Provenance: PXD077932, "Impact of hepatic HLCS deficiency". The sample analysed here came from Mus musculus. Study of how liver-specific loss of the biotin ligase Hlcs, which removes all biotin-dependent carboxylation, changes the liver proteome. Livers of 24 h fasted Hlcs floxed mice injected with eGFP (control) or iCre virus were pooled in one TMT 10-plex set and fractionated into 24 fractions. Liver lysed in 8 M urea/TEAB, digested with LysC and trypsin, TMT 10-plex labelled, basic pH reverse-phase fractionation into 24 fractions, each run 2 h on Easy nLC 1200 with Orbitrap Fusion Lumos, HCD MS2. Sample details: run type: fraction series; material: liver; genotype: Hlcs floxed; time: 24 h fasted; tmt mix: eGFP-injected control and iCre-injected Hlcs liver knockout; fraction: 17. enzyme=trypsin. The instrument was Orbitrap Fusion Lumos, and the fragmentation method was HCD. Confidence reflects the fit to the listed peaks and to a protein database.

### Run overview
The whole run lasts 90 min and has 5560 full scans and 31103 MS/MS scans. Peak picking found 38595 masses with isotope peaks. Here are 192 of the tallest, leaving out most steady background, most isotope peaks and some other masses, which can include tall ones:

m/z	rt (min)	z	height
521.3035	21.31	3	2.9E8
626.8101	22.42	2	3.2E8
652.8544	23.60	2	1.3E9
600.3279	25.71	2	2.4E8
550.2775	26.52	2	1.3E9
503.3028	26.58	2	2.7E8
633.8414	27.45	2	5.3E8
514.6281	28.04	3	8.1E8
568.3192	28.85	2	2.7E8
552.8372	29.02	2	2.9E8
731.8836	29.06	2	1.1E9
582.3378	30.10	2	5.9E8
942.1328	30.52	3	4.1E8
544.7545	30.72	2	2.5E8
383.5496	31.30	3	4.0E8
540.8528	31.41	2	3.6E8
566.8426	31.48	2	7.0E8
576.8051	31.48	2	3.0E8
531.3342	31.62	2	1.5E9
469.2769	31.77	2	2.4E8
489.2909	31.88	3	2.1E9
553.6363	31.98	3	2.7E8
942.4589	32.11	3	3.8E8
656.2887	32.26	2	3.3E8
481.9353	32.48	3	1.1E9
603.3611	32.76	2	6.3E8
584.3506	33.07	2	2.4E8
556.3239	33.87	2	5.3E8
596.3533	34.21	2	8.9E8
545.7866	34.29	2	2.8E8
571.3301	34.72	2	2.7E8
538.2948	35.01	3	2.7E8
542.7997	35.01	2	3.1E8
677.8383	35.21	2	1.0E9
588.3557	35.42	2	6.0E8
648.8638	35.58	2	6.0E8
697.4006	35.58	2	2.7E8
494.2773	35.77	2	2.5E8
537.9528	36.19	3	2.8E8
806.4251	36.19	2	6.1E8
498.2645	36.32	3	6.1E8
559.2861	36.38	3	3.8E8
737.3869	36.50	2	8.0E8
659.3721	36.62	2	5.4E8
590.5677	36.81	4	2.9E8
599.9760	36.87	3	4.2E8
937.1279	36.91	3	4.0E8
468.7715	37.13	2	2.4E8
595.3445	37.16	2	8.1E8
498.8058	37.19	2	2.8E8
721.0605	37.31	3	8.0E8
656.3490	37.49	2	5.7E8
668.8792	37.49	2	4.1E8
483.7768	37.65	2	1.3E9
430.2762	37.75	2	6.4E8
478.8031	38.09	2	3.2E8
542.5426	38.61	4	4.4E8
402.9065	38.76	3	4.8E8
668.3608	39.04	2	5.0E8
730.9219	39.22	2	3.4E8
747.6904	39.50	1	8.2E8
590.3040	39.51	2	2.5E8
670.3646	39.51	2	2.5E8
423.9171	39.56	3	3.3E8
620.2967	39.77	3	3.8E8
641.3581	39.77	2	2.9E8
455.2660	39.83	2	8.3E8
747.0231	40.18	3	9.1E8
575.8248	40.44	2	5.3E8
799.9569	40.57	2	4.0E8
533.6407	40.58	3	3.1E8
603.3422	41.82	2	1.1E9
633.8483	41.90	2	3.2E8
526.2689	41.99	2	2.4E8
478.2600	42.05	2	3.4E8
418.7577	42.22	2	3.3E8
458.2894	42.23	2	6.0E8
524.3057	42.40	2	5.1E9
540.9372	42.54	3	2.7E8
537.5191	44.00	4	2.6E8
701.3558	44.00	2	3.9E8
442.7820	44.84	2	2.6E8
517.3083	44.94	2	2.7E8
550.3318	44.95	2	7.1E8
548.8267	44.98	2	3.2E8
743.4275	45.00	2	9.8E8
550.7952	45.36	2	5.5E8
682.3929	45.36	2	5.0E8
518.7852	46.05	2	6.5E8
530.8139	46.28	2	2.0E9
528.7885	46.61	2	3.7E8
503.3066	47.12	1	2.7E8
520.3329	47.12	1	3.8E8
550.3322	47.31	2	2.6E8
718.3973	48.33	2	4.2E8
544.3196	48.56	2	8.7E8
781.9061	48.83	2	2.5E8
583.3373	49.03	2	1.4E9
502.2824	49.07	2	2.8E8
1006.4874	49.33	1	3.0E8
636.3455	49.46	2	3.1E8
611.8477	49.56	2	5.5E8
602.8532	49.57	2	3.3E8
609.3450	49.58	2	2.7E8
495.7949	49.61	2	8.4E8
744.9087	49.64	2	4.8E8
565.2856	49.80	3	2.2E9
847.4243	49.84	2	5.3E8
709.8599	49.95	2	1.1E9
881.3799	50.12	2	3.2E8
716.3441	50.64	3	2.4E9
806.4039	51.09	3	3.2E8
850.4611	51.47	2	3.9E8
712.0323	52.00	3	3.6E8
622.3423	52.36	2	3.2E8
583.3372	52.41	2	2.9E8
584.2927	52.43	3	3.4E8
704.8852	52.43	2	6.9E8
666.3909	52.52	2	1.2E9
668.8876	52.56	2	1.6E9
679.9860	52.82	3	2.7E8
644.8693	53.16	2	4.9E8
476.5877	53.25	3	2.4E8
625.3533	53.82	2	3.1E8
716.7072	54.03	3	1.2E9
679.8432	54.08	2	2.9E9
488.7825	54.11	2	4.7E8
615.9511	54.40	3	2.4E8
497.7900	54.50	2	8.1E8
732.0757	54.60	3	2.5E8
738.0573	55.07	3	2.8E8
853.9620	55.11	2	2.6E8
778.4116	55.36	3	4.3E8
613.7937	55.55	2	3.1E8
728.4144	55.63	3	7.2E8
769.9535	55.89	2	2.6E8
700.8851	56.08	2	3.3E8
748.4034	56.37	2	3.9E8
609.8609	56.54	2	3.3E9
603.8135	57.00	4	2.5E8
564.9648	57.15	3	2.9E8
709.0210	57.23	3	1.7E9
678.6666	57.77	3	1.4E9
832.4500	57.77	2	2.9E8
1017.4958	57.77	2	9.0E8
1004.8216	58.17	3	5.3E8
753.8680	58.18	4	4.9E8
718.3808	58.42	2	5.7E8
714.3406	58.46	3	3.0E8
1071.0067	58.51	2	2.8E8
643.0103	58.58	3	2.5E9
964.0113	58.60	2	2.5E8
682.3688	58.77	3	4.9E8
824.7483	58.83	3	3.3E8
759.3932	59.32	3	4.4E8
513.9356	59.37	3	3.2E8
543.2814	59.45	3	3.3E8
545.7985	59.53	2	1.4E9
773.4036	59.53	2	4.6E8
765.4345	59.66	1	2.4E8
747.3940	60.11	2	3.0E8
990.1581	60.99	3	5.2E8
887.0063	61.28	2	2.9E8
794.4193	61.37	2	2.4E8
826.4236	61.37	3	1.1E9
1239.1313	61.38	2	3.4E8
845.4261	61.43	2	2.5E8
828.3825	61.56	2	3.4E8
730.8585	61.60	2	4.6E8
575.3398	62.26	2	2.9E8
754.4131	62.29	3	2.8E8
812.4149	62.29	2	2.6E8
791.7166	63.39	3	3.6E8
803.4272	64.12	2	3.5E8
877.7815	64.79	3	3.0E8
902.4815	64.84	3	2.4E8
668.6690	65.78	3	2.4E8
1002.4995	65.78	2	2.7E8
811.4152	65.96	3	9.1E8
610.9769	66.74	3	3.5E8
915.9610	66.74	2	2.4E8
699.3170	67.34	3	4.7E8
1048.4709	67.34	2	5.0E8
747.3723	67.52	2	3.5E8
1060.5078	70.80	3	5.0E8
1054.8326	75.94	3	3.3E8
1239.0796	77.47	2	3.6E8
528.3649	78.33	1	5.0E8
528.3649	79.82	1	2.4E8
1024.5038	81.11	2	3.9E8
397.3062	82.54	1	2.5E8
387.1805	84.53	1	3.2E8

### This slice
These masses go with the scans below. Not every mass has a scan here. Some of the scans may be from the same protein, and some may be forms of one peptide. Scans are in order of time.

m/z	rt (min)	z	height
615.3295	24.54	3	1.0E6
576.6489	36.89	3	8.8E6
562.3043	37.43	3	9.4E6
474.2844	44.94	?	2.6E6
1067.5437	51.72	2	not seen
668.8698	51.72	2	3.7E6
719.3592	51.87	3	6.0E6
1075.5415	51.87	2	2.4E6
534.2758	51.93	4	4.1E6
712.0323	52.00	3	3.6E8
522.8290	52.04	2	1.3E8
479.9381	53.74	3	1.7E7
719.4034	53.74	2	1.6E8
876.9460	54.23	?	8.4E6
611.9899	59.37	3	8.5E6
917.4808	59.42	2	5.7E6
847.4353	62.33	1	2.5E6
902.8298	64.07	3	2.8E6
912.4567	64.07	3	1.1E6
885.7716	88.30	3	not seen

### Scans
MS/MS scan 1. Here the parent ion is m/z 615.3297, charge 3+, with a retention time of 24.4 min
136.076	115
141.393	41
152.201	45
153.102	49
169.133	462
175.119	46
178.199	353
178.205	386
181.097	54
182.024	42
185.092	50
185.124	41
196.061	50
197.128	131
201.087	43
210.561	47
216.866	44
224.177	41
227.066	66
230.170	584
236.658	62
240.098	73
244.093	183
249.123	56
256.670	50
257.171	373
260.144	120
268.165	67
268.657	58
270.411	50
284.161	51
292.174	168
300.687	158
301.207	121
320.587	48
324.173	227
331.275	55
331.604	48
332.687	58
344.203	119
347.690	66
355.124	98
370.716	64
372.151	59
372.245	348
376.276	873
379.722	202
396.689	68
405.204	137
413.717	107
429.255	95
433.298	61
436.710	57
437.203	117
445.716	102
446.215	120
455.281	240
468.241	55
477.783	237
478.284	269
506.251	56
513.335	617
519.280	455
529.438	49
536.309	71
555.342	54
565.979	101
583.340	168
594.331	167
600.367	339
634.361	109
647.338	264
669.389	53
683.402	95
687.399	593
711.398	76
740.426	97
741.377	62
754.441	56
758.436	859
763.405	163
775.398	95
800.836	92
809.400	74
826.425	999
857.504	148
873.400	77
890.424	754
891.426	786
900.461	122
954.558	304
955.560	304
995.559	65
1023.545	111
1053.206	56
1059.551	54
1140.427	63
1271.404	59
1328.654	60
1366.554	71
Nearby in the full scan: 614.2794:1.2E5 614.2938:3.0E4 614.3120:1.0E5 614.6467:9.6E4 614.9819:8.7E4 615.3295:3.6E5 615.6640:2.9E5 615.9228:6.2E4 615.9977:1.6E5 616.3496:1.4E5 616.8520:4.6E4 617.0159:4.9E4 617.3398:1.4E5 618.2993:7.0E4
Likeliest peptide: [TMT6plex]-AAM[Oxidation]QQDPVASSHK[TMT6plex] 99%
Source protein: Glutathione S-transferase omega-1 (Gsto1, O09131)
Assigned peaks:
ion	m/z
y1 +K[TMT6plex]	376.276
y2 +H	513.335
y2 2+	257.171
y3 +S	600.367
y3 2+	300.687
y4 +S	687.399
y4 2+	344.203
y5 +A	758.436
y5 2+	379.722
y6 +V	857.504
y6 2+	429.255
y7 +P	954.558
y7 2+	477.783
b1 +[TMT6plex]-A	301.207
b2 +A	372.245
b3 +M[Oxidation]	519.280
b4 +Q	647.338
b5 +Q	775.398
b6 +D	890.424
y3-NH3	583.340
y3-NH3 2+	292.174
y4-H2O	669.389
y5-H2O	740.426
y5-H2O 2+	370.716
b3-CH4SO	455.281
b5-CH4SO	711.398
b6-CH4SO	826.425
b6-NH3	873.400
int(PV-CO)	169.133
int(PV)	197.128
int(QD)	244.093
int(PVA)	268.165
int(QQD)	372.151
intact tag	230.170
y7 2+ isotope	478.284
b6 isotope	891.426
y7 isotope	955.560

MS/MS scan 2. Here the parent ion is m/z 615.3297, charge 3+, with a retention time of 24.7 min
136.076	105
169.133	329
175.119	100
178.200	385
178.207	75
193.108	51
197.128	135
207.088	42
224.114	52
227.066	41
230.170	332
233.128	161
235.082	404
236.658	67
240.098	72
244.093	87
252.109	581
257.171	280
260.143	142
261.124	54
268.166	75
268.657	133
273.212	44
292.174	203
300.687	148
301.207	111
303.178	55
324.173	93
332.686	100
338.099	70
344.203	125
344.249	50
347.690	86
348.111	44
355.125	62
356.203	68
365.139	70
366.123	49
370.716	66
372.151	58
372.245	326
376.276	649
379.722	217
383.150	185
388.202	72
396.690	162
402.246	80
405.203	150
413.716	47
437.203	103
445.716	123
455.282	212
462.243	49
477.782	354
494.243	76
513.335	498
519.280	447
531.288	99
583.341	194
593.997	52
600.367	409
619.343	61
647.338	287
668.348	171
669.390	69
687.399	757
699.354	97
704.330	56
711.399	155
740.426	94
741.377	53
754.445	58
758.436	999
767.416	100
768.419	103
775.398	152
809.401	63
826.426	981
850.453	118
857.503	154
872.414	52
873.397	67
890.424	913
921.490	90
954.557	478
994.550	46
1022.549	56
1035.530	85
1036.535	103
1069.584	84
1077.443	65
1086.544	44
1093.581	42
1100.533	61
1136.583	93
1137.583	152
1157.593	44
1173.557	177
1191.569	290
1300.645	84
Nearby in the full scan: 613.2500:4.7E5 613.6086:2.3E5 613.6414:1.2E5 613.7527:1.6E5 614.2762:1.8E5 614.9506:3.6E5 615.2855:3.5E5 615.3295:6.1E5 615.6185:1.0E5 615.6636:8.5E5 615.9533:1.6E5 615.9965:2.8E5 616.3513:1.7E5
The same precursor as scan 1 and at about the same time. Recurring here: that scan's y3 2+, y4, y4 2+, y5, y5 2+, y6, y7 and y7 2+.
Likeliest peptide: [TMT6plex]-AAM[Oxidation]QQDPVASSHK[TMT6plex] 99%
Source protein: Glutathione S-transferase omega-1 (Gsto1, O09131)
Assigned peaks:
ion	m/z
y1 +K[TMT6plex]	376.276
y2 +H	513.335
y2 2+	257.171
y3 +S	600.367
y3 2+	300.687
y4 +S	687.399
y4 2+	344.203
y5 +A	758.436
y5 2+	379.722
y6 +V	857.503
y7 +P	954.557
y7 2+	477.782
y8 +D	1069.584
b1 +[TMT6plex]-A	301.207
b2 +A	372.245
b3 +M[Oxidation]	519.280
b4 +Q	647.338
b5 +Q	775.398
b6 +D	890.424
b8 +PV	1086.544
b9 +A	1157.593
y3-NH3	583.341
y3-NH3 2+	292.174
y4-H2O	669.390
y5-H2O	740.426
y5-H2O 2+	370.716
b3-CH4SO	455.282
b5-CH4SO	711.399
b6-CH4SO	826.426
b6-H2O	872.414
b6-NH3	873.397
b8-CH4SO	1022.549
b9-CH4SO	1093.581
a1	273.212
a2	344.249
a4	619.343
p-CH4SO 3+	593.997
int(PV-CO)	169.133
int(PV)	197.128
int(QD)	244.093
int(PVA)	268.166
int(QQD)	372.151
intact tag	230.170

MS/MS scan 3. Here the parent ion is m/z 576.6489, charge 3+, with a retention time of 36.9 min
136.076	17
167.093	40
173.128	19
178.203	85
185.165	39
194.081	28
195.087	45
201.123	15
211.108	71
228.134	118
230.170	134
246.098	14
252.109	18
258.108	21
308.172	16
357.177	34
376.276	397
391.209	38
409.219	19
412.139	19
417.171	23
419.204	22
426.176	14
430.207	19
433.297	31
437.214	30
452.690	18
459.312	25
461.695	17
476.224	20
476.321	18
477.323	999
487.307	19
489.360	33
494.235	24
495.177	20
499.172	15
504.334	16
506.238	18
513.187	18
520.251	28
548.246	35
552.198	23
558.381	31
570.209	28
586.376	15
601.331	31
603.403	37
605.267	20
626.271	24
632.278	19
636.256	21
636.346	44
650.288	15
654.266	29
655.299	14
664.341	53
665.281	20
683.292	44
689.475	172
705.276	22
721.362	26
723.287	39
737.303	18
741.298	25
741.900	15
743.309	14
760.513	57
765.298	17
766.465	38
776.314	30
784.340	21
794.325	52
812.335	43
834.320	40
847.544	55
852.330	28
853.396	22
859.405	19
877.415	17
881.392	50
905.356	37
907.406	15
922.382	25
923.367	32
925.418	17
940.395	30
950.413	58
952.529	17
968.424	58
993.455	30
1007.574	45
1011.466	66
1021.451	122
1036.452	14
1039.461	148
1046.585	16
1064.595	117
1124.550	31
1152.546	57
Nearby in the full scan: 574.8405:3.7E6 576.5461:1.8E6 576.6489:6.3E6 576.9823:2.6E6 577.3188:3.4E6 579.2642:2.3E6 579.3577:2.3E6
Likeliest peptide: VQELGHGC[Carbamidomethyl]SALVTK[TMT6plex] 99%
Source protein: Talin-1 (Tln1, P26039)
Assigned peaks:
ion	m/z
y1 +K[TMT6plex]	376.276
y2 +T	477.323
y4 +LV	689.475
y5 +A	760.513
y6 +S	847.544
y7 +C[Carbamidomethyl]	1007.574
y8 +G	1064.595
y9 2+ +H	601.331
b2 +VQ	228.134
b3 +E	357.177
b6 +LGH	664.341
b7 +G	721.362
b8 +C[Carbamidomethyl]	881.392
b9 +S	968.424
b10 +A	1039.461
b11 +L	1152.546
y2-H2O	459.312
y3-H2O	558.381
y8-H2O	1046.585
y12-H2O 2+	741.900
b2-NH3	211.108
b9-H2O	950.413
b10-H2O	1021.451
a6	636.346
a8	853.396
a10	1011.466
a11	1124.550
int(GH-CO)	167.093
int(VT-CO)	173.128
int(GH)	195.087
int(VT)	201.123
int(GHG)	252.109
int(QE)	258.108
int(LGH)	308.172
int(GHGC[Carbamidomethyl])	412.139
int(ELGH)	437.214
intact tag	230.170

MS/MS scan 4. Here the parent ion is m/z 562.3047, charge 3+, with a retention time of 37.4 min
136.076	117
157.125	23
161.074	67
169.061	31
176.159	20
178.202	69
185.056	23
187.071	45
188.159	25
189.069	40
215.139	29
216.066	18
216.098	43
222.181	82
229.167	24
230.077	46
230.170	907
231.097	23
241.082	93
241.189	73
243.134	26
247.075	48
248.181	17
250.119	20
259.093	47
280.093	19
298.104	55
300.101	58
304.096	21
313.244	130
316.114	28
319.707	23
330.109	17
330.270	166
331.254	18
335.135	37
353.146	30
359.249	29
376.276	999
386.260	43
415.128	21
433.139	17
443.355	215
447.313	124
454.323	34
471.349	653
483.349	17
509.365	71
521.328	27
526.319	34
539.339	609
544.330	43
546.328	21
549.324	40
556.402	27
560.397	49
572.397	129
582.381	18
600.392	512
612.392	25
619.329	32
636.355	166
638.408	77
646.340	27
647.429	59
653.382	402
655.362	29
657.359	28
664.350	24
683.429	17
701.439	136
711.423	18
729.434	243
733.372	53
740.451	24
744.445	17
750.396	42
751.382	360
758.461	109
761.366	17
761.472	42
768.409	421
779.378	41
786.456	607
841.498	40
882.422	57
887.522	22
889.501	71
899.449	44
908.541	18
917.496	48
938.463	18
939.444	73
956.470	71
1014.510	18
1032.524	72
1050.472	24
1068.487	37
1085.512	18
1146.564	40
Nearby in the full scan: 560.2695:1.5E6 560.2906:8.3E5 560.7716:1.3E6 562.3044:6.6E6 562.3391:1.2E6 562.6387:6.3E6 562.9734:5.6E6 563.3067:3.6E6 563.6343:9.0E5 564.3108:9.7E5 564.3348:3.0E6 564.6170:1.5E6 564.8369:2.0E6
Likeliest peptide: [TMT6plex]-KLEEGMDNYK[TMT6plex] 65% or K[TMT6plex]LEEGMDNYK[TMT6plex] 30%
Positional isomers that this scan does not fully resolve.
Source protein: Glutathione S-transferase omega-1 (Gsto1, O09131)
Assigned peaks for the first candidate:
ion	m/z
y1 +K[TMT6plex]	376.276
y2 +Y	539.339
y3 +N	653.382
y4 +D	768.409
y5 +M	899.449
y6 +G	956.470
y7 +E	1085.512
b2 +[TMT6plex]-KL	471.349
b3 +E	600.392
b4 +E	729.434
b5 +G	786.456
b6 +M	917.496
b7 +D	1032.524
b8 +N	1146.564
y1-NH3	359.249
y2-H2O	521.328
y3-NH3	636.355
y4-H2O	750.396
y4-NH3	751.382
y5-NH3	882.422
y6-H2O	938.463
y6-NH3	939.444
y7-NH3	1068.487
b2-NH3	454.323
b3-H2O	582.381
b4-H2O	711.423
b7-H2O	1014.510
a1	330.270
a2	443.355
a3	572.397
a4	701.439
a5	758.461
a6	889.501
int(GM-CO)	161.074
int(EG-H2O)	169.061
int(EG)	187.071
int(GM)	189.069
int(LE-CO)	215.139
int(DN)	230.077
int(EE-CO)	231.097
int(EE-H2O)	241.082
int(LE)	243.134
int(MD)	247.075
int(EE)	259.093
int(EEG-H2O)	298.104
int(GMD)	304.096
int(EEG)	316.114
int(EGMD)	433.139
Y immonium	136.076
intact tag	230.170

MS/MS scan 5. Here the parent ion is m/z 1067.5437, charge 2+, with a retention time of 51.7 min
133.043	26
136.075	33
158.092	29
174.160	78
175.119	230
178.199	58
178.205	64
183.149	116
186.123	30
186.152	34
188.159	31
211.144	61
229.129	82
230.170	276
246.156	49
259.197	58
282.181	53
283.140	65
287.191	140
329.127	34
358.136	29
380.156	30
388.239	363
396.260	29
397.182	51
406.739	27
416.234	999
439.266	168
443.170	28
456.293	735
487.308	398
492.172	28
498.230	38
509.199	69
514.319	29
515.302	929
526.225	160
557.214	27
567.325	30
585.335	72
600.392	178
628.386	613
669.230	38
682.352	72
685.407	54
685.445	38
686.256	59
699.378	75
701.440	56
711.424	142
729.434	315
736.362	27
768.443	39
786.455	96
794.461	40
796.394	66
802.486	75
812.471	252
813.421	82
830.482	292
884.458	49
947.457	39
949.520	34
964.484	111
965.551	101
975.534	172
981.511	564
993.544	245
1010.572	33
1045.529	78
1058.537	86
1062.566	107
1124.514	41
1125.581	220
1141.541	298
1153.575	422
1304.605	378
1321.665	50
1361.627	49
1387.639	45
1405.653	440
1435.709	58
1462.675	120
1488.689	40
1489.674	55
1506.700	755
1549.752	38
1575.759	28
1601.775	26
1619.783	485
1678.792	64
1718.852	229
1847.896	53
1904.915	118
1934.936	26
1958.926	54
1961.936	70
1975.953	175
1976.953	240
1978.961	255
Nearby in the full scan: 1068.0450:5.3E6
Likeliest peptide: [TMT6plex]-GEVITTYC[Carbamidomethyl]PANNEPIAR 99%
Source protein: Alpha-aminoadipic semialdehyde dehydrogenase (Aldh7a1, Q9DBF1)
Assigned peaks:
ion	m/z
y1 +R	175.119
y2 +A	246.156
y4 +PI	456.293
y5 +E	585.335
y6 +N	699.378
y7 +N	813.421
y8 +A	884.458
y9 +P	981.511
y10 +C[Carbamidomethyl]	1141.541
y11 +Y	1304.605
y12 +T	1405.653
y13 +T	1506.700
y14 +I	1619.783
y15 +V	1718.852
y16 +E	1847.896
b1 +[TMT6plex]-G	287.191
b2 +E	416.234
b3 +V	515.302
b4 +I	628.386
b5 +T	729.434
b6 +T	830.482
b7 +Y	993.544
b8 +C[Carbamidomethyl]	1153.575
b10 +PA	1321.665
b11 +N	1435.709
b12 +N	1549.752
b13 +E	1678.792
y1-NH3	158.092
y2-NH3	229.129
y4-NH3	439.266
y5-H2O	567.325
y6-NH3	682.352
y7-NH3	796.394
y9-NH3	964.484
y10-NH3	1124.514
y12-H2O	1387.639
y13-H2O	1488.689
y13-NH3	1489.674
y14-H2O	1601.775
b5-H2O	711.424
b6-H2O	812.471
b7-H2O	975.534
a1	259.197
a2	388.239
a3	487.308
a4	600.392
a5	701.440
a6	802.486
a7	965.551
a8	1125.581
p-H2O 2+	1058.537
int(PI-CO)	183.149
int(PI)	211.144
int(PIA)	282.181
int(PAN)	283.140
int(C[Carbamidomethyl]PA)	329.127
int(NNE)	358.136
int(PANN)	397.182
int(C[Carbamidomethyl]PAN)	443.170
int(PANNE)	526.225
C(cam) immonium	133.043
Y immonium	136.075
intact tag	230.170

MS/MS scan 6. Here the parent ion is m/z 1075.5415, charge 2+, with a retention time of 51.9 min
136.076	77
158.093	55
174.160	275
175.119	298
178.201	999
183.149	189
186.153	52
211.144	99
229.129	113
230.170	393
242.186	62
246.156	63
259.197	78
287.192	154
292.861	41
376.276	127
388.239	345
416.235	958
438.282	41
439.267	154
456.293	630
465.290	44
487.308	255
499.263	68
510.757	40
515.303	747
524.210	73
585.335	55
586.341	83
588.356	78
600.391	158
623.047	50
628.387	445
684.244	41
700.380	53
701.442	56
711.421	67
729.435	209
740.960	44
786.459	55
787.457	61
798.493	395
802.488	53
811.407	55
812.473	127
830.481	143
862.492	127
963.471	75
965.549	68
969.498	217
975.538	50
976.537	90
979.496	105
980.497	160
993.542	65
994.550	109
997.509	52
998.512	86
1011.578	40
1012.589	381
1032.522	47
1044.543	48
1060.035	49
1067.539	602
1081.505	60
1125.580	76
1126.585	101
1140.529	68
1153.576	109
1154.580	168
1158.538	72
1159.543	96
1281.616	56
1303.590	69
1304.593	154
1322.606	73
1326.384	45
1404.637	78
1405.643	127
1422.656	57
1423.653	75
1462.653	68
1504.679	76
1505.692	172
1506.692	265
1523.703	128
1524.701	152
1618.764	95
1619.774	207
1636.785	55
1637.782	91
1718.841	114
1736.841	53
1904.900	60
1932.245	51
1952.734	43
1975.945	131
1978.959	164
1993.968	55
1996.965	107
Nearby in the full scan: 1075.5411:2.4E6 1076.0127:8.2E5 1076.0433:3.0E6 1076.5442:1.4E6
Compared with scan 5, this peptide measures about 16.00 Da heavier. Shared peaks include scan 5's b5, b6, b7, b8, y1, y2, y4 and y5. Shifted by that mass: scan 5's y9 to 997.509.
Likeliest peptide: [TMT6plex]-GEVITTYC[Carbamidomethyl]P[Oxidation]ANNEPIAR 70%
Source protein: Alpha-aminoadipic semialdehyde dehydrogenase (Aldh7a1, Q9DBF1), if the peptide is right
Assigned peaks:
ion	m/z
y1 +R	175.119
y2 +A	246.156
y4 +PI	456.293
y5 +E	585.335
y9	997.509
b1 +[TMT6plex]-G	287.192
b2 +E	416.235
b3 +V	515.303
b4 +I	628.387
b5 +T	729.435
b6 +T	830.481
b7 +Y	993.542
b8 +C[Carbamidomethyl]	1153.576
y1-NH3	158.093
y2-NH3	229.129
y4-H2O	438.282
y4-NH3	439.267
y9-H2O	979.496
y13-H2O	1504.679
y14-NH3	1618.764
b5-H2O	711.421
b6-H2O	812.473
b7-H2O	975.538
a1	259.197
a2	388.239
a3	487.308
a4	600.391
a5	701.442
a6	802.488
a7	965.549
a8	1125.580
int(PI-CO)	183.149
int(PI)	211.144
Y immonium	136.076
intact tag	230.170
a8 isotope	1126.585

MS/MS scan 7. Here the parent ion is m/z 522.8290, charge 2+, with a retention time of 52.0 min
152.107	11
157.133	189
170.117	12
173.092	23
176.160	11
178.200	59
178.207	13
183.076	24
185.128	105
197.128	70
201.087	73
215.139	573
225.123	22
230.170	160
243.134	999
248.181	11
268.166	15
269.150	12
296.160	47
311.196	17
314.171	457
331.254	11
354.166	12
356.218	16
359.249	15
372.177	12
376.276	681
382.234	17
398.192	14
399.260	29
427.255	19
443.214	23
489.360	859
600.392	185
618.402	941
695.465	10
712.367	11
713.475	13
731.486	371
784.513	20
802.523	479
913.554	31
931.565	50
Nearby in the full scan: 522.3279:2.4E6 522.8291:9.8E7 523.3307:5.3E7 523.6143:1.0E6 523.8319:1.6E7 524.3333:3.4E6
Likeliest peptide: LEALELK[TMT6plex] 99%
Source protein: Glutathione S-transferase omega-1 (Gsto1, O09131) (or a close relative)
Assigned peaks:
ion	m/z
y1 +K[TMT6plex]	376.276
y2 +L	489.360
y3 +E	618.402
y4 +L	731.486
y5 +A	802.523
y6 +E	931.565
b2 +LE	243.134
b3 +A	314.171
b4 +L	427.255
y1-NH3	359.249
y3-H2O	600.392
y4-H2O	713.475
y5-H2O	784.513
y6-H2O	913.554
b2-H2O	225.123
b3-H2O	296.160
a2	215.139
a4	399.260
int(AL-CO)	157.133
int(EA-CO)	173.092
int(EA-H2O)	183.076
int(AL)	185.128
int(EA)	201.087
int(LEL)	356.218
int(EALE)	443.214
intact tag	230.170

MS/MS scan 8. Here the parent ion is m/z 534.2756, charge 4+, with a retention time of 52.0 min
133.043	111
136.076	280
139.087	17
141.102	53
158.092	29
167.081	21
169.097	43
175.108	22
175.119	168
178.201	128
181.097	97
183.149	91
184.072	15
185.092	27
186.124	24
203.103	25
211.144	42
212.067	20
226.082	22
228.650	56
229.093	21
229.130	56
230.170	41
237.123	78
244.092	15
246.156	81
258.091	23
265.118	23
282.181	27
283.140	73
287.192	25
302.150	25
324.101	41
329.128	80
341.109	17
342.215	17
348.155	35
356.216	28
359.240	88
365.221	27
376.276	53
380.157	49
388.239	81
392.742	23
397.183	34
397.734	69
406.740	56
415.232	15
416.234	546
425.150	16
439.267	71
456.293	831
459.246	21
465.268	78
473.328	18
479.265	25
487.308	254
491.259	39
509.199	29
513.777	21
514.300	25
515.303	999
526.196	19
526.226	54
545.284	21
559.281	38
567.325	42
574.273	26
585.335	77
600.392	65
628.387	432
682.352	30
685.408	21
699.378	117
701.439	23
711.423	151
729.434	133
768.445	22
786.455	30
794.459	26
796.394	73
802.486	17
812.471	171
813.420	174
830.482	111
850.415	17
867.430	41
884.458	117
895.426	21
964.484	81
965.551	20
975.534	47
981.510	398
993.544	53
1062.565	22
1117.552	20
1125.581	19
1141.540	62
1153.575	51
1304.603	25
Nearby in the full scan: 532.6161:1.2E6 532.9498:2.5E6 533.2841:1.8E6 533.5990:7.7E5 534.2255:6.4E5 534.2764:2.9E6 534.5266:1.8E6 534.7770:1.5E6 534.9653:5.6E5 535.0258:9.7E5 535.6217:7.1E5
The same neutral mass as scan 5, at another charge and at about the same time. The peaks in common include that scan's y4, y5, y6, y7, y8, y9, y10 and y11.
Likeliest peptide: [TMT6plex]-GEVITTYC[Carbamidomethyl]PANNEPIAR 99%
Source protein: Alpha-aminoadipic semialdehyde dehydrogenase (Aldh7a1, Q9DBF1)
Assigned peaks:
ion	m/z
y1 +R	175.119
y2 +A	246.156
y3 +I	359.240
y4 +P	456.293
y4 2+	228.650
y5 +E	585.335
y6 +N	699.378
y7 +N	813.420
y8 +A	884.458
y9 +P	981.510
y9 2+	491.259
y10 +C[Carbamidomethyl]	1141.540
y11 +Y	1304.603
b1 +[TMT6plex]-G	287.192
b2 +E	416.234
b3 +V	515.303
b4 +I	628.387
b5 +T	729.434
b6 +T	830.482
b7 +Y	993.544
b8 +C[Carbamidomethyl]	1153.575
y1-NH3	158.092
y2-NH3	229.130
y3-NH3	342.215
y4-NH3	439.267
y5-H2O	567.325
y6-NH3	682.352
y7-NH3	796.394
y8-NH3	867.430
y9-NH3	964.484
b5-H2O	711.423
b6-H2O	812.471
b7-H2O	975.534
a2	388.239
a3	487.308
a4	600.392
a5	701.439
a6	802.486
a7	965.551
a8	1125.581
int(PA-CO)	141.102
int(PA)	169.097
int(TT-CO)	175.108
int(PI-CO)	183.149
int(TT-H2O)	185.092
int(TT)	203.103
int(PI)	211.144
int(NE-H2O)	226.082
int(NN)	229.093
int(TY-CO)	237.123
int(NE)	244.092
int(C[Carbamidomethyl]P)	258.091
int(TY)	265.118
int(PIA)	282.181
int(PAN)	283.140
int(YC[Carbamidomethyl])	324.101
int(C[Carbamidomethyl]PA)	329.128
int(PANN)	397.183
int(TYC[Carbamidomethyl])	425.150
int(TTYC[Carbamidomethyl])	526.196
int(PANNE)	526.226
C(cam) immonium	133.043
Y immonium	136.076
intact tag	230.170

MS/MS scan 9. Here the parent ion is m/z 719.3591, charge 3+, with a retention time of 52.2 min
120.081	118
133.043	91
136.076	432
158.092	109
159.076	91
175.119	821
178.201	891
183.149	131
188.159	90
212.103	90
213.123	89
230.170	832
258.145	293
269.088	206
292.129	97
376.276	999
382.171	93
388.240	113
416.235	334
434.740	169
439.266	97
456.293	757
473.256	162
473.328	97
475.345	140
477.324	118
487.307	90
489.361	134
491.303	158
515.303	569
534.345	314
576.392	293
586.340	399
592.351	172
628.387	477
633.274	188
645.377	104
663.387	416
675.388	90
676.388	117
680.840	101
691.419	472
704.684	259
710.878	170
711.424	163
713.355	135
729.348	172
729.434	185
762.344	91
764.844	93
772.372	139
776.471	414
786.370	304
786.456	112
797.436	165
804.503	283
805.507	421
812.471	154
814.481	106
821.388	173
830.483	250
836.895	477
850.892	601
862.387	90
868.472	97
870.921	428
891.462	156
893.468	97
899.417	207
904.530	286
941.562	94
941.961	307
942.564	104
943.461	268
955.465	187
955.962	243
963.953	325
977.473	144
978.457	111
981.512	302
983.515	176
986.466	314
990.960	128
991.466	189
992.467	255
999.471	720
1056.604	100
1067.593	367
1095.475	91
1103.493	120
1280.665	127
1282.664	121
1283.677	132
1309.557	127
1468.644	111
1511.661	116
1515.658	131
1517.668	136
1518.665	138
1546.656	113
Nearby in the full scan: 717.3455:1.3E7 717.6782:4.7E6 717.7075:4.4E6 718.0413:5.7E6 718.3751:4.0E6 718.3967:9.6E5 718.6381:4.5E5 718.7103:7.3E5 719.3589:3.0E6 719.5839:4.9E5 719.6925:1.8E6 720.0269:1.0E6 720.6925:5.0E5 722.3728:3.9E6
Likeliest peptide: [TMT6plex]-GEVITTYC[Carbamidomethyl]PANNEPIAR, carrying a sodium ion in place of a proton (+21.982 Da) at an undetermined site 40%
Source protein: Alpha-aminoadipic semialdehyde dehydrogenase (Aldh7a1, Q9DBF1), if the peptide is right
Assigned peaks:
ion	m/z
y1 +R	175.119
y4 +PIA	456.293
y13 2+	764.844
y14 2+ +I	821.388
y15 2+ +V	870.921
b2 +[TMT6plex]-GE	416.235
b3 +V	515.303
b4 +I	628.387
b5 +T	729.434
b6 +T	830.483
y1-NH3	158.092
y4-NH3	439.266
y9-NH3	986.466
y11-NH3	1309.557
y13-NH3	1511.661
b5-H2O	711.424
b6-H2O	812.471
a2	388.240
a3	487.307
p-H2O 3+	713.355
C(cam) immonium	133.043
Y immonium	136.076
intact tag	230.170

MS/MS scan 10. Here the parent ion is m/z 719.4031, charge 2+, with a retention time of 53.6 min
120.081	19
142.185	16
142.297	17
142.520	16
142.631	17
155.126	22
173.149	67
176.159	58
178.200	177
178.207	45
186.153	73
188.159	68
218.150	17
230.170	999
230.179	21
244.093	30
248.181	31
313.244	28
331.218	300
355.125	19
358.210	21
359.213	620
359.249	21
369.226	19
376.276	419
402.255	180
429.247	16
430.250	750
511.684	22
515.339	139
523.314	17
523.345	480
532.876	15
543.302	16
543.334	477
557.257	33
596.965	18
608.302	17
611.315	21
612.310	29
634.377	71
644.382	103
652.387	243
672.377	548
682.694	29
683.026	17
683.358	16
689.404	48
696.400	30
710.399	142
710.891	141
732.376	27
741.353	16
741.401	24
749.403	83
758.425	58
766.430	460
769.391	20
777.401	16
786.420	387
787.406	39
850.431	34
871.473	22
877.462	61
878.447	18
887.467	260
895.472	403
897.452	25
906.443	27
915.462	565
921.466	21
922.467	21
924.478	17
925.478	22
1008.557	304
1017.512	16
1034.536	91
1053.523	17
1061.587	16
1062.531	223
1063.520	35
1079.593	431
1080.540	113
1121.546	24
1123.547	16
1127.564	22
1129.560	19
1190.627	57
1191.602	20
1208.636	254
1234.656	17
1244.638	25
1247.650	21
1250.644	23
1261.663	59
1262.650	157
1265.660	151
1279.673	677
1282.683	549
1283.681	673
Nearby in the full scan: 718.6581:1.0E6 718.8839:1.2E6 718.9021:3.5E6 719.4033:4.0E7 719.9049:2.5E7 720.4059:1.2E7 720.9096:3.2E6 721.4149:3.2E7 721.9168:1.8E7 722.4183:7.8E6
Likeliest peptide: [TMT6plex]-EALENEFK[TMT6plex] 99%
Source protein: Glutathione S-transferase omega-1 (Gsto1, O09131)
Assigned peaks:
ion	m/z
y1 +K[TMT6plex]	376.276
y2 +F	523.345
y3 +E	652.387
y4 +N	766.430
y5 +E	895.472
y6 +L	1008.557
y7 +A	1079.593
b1 +[TMT6plex]-E	359.213
b2 +A	430.250
b3 +L	543.334
b4 +E	672.377
b5 +N	786.420
b6 +E	915.462
b7 +F	1062.531
y1-NH3	359.249
y3-H2O	634.377
y4-NH3	749.403
y5-H2O	877.462
y5-NH3	878.447
y7-H2O	1061.587
b5-NH3	769.391
b6-H2O	897.452
a1	331.218
a2	402.255
a3	515.339
a4	644.382
a5	758.425
a6	887.467
a7	1034.536
p-H2O 2+	710.399
p-NH3 2+	710.891
int(EN)	244.093
F immonium	120.081
intact tag	230.170

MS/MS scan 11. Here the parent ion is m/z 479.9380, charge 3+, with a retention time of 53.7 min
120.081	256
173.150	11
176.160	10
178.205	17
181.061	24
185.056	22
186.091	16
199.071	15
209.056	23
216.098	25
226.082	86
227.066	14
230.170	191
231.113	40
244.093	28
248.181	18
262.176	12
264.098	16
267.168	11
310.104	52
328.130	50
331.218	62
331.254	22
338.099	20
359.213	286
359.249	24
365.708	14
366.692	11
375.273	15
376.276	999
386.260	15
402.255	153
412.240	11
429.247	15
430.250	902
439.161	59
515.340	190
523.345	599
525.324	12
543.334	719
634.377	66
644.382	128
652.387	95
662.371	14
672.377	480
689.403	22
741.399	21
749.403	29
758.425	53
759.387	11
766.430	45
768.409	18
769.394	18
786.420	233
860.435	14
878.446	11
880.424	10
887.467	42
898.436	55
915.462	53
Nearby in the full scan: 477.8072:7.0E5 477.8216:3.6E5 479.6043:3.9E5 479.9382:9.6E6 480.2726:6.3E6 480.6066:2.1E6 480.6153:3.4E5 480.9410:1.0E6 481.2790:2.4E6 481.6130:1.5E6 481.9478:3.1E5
The same neutral mass as scan 10, in a different charge state and at about the same time. Recurring here: scan 10's b3, b4, b5, b6, y1, y2, y3 and y4.
Likeliest peptide: [TMT6plex]-EALENEFK[TMT6plex] 99%
Source protein: Glutathione S-transferase omega-1 (Gsto1, O09131)
Assigned peaks:
ion	m/z
y1 +K[TMT6plex]	376.276
y2 +F	523.345
y2 2+	262.176
y3 +E	652.387
y4 +N	766.430
b1 +[TMT6plex]-E	359.213
b2 +A	430.250
b3 +L	543.334
b4 +E	672.377
b5 +N	786.420
b6 +E	915.462
y1-NH3	359.249
y3-H2O	634.377
y4-NH3	749.403
y5-NH3	878.446
b2-H2O	412.240
b3-H2O	525.324
b5-H2O	768.409
b5-NH3	769.394
b6-NH3	898.436
a1	331.218
a2	402.255
a3	515.340
a4	644.382
a5	758.425
a6	887.467
int(EN-CO)	216.098
int(EN-H2O)	226.082
int(EN)	244.093
F immonium	120.081
intact tag	230.170

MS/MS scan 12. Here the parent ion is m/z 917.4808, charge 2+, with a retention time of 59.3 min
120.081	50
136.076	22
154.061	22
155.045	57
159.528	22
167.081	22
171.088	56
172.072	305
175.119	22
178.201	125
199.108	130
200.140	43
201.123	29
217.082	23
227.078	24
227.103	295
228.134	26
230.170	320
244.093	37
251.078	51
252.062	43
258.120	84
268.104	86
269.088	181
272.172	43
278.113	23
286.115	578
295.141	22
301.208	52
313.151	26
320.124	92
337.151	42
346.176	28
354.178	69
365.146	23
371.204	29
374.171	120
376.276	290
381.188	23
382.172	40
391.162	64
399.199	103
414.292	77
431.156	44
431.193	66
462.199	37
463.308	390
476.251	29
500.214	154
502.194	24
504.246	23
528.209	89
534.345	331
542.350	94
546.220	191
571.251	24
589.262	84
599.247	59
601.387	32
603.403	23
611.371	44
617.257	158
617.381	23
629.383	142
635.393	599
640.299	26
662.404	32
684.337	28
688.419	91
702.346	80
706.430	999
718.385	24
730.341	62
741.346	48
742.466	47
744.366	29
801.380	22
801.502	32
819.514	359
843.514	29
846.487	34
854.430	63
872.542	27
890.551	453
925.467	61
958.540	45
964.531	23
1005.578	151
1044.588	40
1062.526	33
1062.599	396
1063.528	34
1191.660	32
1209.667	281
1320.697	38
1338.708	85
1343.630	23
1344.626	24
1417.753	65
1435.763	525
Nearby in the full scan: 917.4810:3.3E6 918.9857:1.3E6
Likeliest peptide: NGNLPEFGDAIATASK[TMT6plex] 99%
Source protein: Talin-1 (Tln1, P26039)
Assigned peaks:
ion	m/z
y1 +K[TMT6plex]	376.276
y2 +S	463.308
y3 +A	534.345
y4 +T	635.393
y5 +A	706.430
y6 +I	819.514
y7 +A	890.551
y8 +D	1005.578
y9 +G	1062.599
y10 +F	1209.667
y11 +E	1338.708
y12 +P	1435.763
y12 2+	718.385
b2 +NG	172.072
b3 +N	286.115
b4 +L	399.199
y4-H2O	617.381
y5-H2O	688.419
y6-H2O	801.502
y7-H2O	872.542
y9-H2O	1044.588
y10-H2O	1191.660
y11-H2O	1320.697
y12-H2O	1417.753
b2-H2O	154.061
b2-NH3	155.045
b3-H2O	268.104
b3-NH3	269.088
b4-H2O	381.188
b4-NH3	382.172
a3	258.120
a4	371.204
int(PE-CO)	199.108
int(NL-CO)	200.140
int(PE)	227.103
int(NL)	228.134
int(GDA)	244.093
int(FGD)	320.124
int(PEF)	374.171
int(FGDA)	391.162
int(PEFG)	431.193
int(PEFGD)	546.220
int(PEFGDA)	617.257
F immonium	120.081
intact tag	230.170

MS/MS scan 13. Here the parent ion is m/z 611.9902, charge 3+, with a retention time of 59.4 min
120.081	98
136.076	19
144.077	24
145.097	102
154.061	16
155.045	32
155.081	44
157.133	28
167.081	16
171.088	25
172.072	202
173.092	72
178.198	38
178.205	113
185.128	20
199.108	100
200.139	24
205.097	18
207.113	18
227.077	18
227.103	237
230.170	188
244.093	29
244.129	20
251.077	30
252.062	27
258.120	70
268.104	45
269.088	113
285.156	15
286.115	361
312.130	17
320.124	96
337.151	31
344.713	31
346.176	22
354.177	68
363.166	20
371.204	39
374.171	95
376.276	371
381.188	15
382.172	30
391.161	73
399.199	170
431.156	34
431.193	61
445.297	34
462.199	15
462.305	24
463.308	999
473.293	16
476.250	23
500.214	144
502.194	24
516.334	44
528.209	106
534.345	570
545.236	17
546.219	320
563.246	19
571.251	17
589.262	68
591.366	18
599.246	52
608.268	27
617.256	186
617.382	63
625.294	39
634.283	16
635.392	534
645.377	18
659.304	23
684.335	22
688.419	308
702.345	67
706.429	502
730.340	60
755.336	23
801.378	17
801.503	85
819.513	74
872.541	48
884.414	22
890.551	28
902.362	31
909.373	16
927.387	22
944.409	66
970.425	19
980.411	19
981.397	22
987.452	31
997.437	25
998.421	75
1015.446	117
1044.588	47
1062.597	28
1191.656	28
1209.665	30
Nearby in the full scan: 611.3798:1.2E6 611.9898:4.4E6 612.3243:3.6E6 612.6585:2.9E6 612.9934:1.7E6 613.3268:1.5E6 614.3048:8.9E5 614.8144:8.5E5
The same neutral mass as scan 12, at another charge and at about the same time. Shared peaks include that scan's y2, y3, y4, y5, y6, y7, y9 and y10.
Likeliest peptide: NGNLPEFGDAIATASK[TMT6plex] 99%
Source protein: Talin-1 (Tln1, P26039)
Assigned peaks:
ion	m/z
y1 +K[TMT6plex]	376.276
y2 +S	463.308
y3 +A	534.345
y4 +T	635.392
y5 +A	706.429
y6 +I	819.513
y7 +A	890.551
y9 +GD	1062.597
y10 +F	1209.665
b2 +NG	172.072
b3 +N	286.115
b4 +L	399.199
b6 +PE	625.294
b9 +FGD	944.409
b10 +A	1015.446
y2-H2O	445.297
y3-H2O	516.334
y4-H2O	617.382
y5-H2O	688.419
y5-H2O 2+	344.713
y6-H2O	801.503
y7-H2O	872.541
y9-H2O	1044.588
y10-H2O	1191.656
b2-H2O	154.061
b2-NH3	155.045
b3-H2O	268.104
b3-NH3	269.088
b4-H2O	381.188
b4-NH3	382.172
b6-NH3	608.268
b7-NH3	755.336
b9-NH3	927.387
b10-H2O	997.437
b10-NH3	998.421
a2	144.077
a3	258.120
a4	371.204
a10	987.452
int(AT-CO)	145.097
int(AT-H2O)	155.081
int(AI-CO)	157.133
int(AT)	173.092
int(AI)	185.128
int(PE-CO)	199.108
int(FG)	205.097
int(PE)	227.103
int(GDA)	244.093
int(ATA)	244.129
int(GNL)	285.156
int(FGD)	320.124
int(PEF)	374.171
int(FGDA)	391.161
int(PEFG)	431.193
int(PEFGD)	546.219
int(PEFGDA)	617.256
F immonium	120.081
intact tag	230.170

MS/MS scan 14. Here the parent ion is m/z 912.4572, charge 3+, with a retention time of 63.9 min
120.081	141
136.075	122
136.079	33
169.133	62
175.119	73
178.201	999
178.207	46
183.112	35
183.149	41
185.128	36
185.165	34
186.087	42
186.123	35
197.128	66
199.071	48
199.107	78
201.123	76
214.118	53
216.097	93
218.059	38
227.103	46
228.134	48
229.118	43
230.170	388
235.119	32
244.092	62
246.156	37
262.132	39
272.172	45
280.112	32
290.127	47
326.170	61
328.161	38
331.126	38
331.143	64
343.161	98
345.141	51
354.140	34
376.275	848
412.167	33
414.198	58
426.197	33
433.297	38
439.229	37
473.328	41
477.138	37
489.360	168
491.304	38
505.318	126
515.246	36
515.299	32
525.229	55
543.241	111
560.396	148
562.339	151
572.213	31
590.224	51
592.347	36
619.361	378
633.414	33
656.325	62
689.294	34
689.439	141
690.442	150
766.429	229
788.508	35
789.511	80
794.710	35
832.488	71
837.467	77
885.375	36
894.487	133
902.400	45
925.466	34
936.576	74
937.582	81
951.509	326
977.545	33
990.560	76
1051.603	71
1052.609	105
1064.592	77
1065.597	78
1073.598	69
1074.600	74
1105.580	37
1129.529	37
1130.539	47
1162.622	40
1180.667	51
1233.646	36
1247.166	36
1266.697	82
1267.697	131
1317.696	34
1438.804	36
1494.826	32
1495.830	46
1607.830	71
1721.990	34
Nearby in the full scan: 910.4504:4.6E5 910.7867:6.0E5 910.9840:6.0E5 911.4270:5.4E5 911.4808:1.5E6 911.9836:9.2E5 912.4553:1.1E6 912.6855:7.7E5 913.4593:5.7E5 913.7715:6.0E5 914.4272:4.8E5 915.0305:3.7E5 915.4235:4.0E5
Likeliest peptide: GSDC[Carbamidomethyl]GIVNVNIPTSGAEIGGAFGGEK[TMT6plex] 99%
Source protein: Alpha-aminoadipic semialdehyde dehydrogenase (Aldh7a1, Q9DBF1)
Assigned peaks:
ion	m/z
y1 +K[TMT6plex]	376.275
y2 +E	505.318
y3 +G	562.339
y4 +G	619.361
y5 +F	766.429
y6 +A	837.467
y7 +G	894.487
y8 +G	951.509
y9 +I	1064.592
b5	477.138
b6 +I	590.224
b7 +V	689.294
b9 +NV	902.400
b11 +NI	1129.529
b6-H2O	572.213
b9-NH3	885.375
int(GGA)	186.087
int(SGA)	216.097
int(IGG)	228.134
int(GGE)	244.092
int(NVN)	328.161
int(C[Carbamidomethyl]GI)	331.143
int(PTSG)	343.161
int(SGAE)	345.141
int(PTSGA)	414.198
int(PTSGAE)	543.241
F immonium	120.081
intact tag	230.170
y9 isotope	1065.597
b11 isotope	1130.539

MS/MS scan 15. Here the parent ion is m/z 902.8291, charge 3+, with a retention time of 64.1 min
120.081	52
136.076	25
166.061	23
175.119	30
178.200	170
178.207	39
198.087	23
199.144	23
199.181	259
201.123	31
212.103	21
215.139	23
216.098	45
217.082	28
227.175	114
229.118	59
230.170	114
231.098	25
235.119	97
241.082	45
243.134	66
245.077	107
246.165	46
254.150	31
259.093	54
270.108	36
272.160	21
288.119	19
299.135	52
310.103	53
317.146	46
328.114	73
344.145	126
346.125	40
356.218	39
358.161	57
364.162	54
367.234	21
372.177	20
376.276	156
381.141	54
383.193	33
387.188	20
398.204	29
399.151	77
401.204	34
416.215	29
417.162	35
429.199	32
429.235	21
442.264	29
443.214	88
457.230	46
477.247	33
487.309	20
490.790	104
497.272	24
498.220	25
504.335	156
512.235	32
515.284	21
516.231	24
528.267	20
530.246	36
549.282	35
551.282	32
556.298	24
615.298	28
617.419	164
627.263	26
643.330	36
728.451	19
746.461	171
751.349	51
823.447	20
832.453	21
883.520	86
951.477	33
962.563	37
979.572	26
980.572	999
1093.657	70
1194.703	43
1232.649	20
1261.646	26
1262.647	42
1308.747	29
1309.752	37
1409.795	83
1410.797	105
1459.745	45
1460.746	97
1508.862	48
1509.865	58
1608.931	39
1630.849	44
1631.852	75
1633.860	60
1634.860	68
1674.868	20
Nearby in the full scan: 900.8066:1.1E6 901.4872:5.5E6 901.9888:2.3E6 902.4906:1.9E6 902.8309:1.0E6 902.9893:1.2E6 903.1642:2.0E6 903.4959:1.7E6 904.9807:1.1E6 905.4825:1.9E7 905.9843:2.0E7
Likeliest peptide: LIEESAIDEVVVTNTIPHEIQK[TMT6plex] 99%
Source protein: Phosphoribosyl pyrophosphate synthase-associated protein 2 (Prpsap2, Q8R574)
Assigned peaks:
ion	m/z
y1 +K[TMT6plex]	376.276
y2 +Q	504.335
y3 +I	617.419
y4 +E	746.461
y5 +H	883.520
y5 2+	442.264
y6 +P	980.572
y6 2+	490.790
y7 +I	1093.657
y8 +T	1194.703
y9 +N	1308.747
y10 +T	1409.795
y11 +V	1508.862
b2 +LI	227.175
b3 +E	356.218
b6 +ESA	643.330
y2-NH3	487.309
y4-H2O	728.451
y6-H2O	962.563
a2	199.181
int(TN-H2O)	198.087
int(VV)	199.144
int(VT)	201.123
int(TI)	215.139
int(TN)	216.098
int(ES)	217.082
int(ID)	229.118
int(EE-CO)	231.098
int(PH)	235.119
int(EE-H2O)	241.082
int(IE)	243.134
int(DE)	245.077
int(SAI-H2O)	254.150
int(EE)	259.093
int(ESA-H2O)	270.108
int(SAI)	272.160
int(ESA)	288.119
int(TNT-H2O)	299.135
int(TNT)	317.146
int(EES-H2O)	328.114
int(DEV)	344.145
int(EES)	346.125
int(IDE)	358.161
int(PHE)	364.162
int(IEE)	372.177
int(SAID)	387.188
int(ESAI)	401.204
int(VTNT)	416.215
int(EESA)	417.162
int(AIDE)	429.199
int(DEVV)	443.214
int(IDEV)	457.230
int(IPHE)	477.247
intact tag	230.170
y9 isotope	1309.752
y10 isotope	1410.797
y11 isotope	1509.865

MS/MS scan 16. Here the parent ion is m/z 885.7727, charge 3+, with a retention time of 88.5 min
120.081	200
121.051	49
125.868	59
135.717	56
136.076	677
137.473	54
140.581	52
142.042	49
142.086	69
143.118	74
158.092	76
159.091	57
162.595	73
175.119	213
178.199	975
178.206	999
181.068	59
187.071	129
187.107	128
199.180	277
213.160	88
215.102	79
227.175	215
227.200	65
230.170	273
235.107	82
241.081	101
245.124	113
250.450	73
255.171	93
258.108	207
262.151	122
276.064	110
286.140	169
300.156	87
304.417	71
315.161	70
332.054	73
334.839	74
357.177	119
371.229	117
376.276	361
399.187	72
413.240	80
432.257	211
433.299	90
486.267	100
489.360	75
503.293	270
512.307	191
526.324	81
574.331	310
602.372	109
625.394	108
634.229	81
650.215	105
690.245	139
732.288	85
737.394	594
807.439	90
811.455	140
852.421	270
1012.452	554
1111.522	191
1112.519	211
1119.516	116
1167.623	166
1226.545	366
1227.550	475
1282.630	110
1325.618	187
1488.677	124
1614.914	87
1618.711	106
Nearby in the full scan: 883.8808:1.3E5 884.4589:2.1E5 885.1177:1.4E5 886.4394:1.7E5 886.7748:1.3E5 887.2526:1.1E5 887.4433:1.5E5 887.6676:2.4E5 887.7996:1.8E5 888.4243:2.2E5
Likeliest peptide: ILVEGIGEVQEYVDVC[Carbamidomethyl]DYAAGLSR 99%
Source protein: Alpha-aminoadipic semialdehyde dehydrogenase (Aldh7a1, Q9DBF1)
Assigned peaks:
ion	m/z
y1 +R	175.119
y2 +S	262.151
y4 +GL	432.257
y5 +A	503.293
y6 +A	574.331
y7 +Y	737.394
y8 +D	852.421
y9 +C[Carbamidomethyl]	1012.452
y10 +V	1111.522
y11 +D	1226.545
y12 +V	1325.618
y13 +Y	1488.677
b2 +IL	227.175
b5 +VEG	512.307
b6 +I	625.394
b8 +GE	811.455
b11 +VQE	1167.623
y1-NH3	158.092
y2-NH3	245.124
y5-NH3	486.267
a2	199.180
int(EG)	187.071
int(VD-CO)	187.107
int(LV)	213.160
int(VD)	215.102
int(YA)	235.107
int(QE)	258.108
int(C[Carbamidomethyl]D)	276.064
int(VEG)	286.140
int(EGI)	300.156
int(EVQ)	357.177
Y immonium	136.076
y10 isotope	1112.519
y11 isotope	1227.550

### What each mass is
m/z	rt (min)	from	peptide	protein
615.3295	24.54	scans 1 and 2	[TMT6plex]-AAM[Oxidation]QQDPVASSHK[TMT6plex]	Gsto1
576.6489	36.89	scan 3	VQELGHGC[Carbamidomethyl]SALVTK[TMT6plex]	Tln1
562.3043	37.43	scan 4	[TMT6plex]-KLEEGMDNYK[TMT6plex] (site uncertain)	Gsto1
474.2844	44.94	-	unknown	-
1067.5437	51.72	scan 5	[TMT6plex]-GEVITTYC[Carbamidomethyl]PANNEPIAR	Aldh7a1
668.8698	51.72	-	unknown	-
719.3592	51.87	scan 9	[TMT6plex]-GEVITTYC[Carbamidomethyl]PANNEPIAR and a sodium ion in place of a proton (+21.982 Da), position not fixed by the fragments (only a guess)	Aldh7a1, if the peptide is right
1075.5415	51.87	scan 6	[TMT6plex]-GEVITTYC[Carbamidomethyl]P[Oxidation]ANNEPIAR (uncertain)	Aldh7a1, if the peptide is right
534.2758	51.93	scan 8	[TMT6plex]-GEVITTYC[Carbamidomethyl]PANNEPIAR	Aldh7a1
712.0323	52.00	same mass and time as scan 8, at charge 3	[TMT6plex]-GEVITTYC[Carbamidomethyl]PANNEPIAR	Aldh7a1
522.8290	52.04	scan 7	LEALELK[TMT6plex]	Gsto1 (or a close relative)
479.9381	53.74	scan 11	[TMT6plex]-EALENEFK[TMT6plex]	Gsto1
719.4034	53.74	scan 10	[TMT6plex]-EALENEFK[TMT6plex]	Gsto1
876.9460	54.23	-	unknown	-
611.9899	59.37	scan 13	NGNLPEFGDAIATASK[TMT6plex]	Tln1
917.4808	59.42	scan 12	NGNLPEFGDAIATASK[TMT6plex]	Tln1
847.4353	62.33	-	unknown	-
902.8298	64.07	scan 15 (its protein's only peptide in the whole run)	LIEESAIDEVVVTNTIPHEIQK[TMT6plex]	Prpsap2 (rests on one peptide)
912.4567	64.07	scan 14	GSDC[Carbamidomethyl]GIVNVNIPTSGAEIGGAFGGEK[TMT6plex]	Aldh7a1
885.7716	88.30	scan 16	ILVEGIGEVQEYVDVC[Carbamidomethyl]DYAAGLSR	Aldh7a1

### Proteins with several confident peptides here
- Scans 1, 2, 4, 7, 10 and 11: 4 peptides of Glutathione S-transferase omega-1 (Gsto1, O09131). These scans cover residues 144-161, 183-189 and 203-215 of its 240 residues. 1 of the peptides could also come from a close relative.
- Scans 3, 12 and 13: 2 peptides of Talin-1 (Tln1, P26039). These scans cover residues 1416-1431 and 1920-1933 of its 2541 residues.
- Scans 5, 8, 14 and 16: 3 peptides of Alpha-aminoadipic semialdehyde dehydrogenase (Aldh7a1, Q9DBF1). These scans cover residues 63-79, 139-162 and 475-500 of its 539 residues. Scans 6 and 9 may belong here too.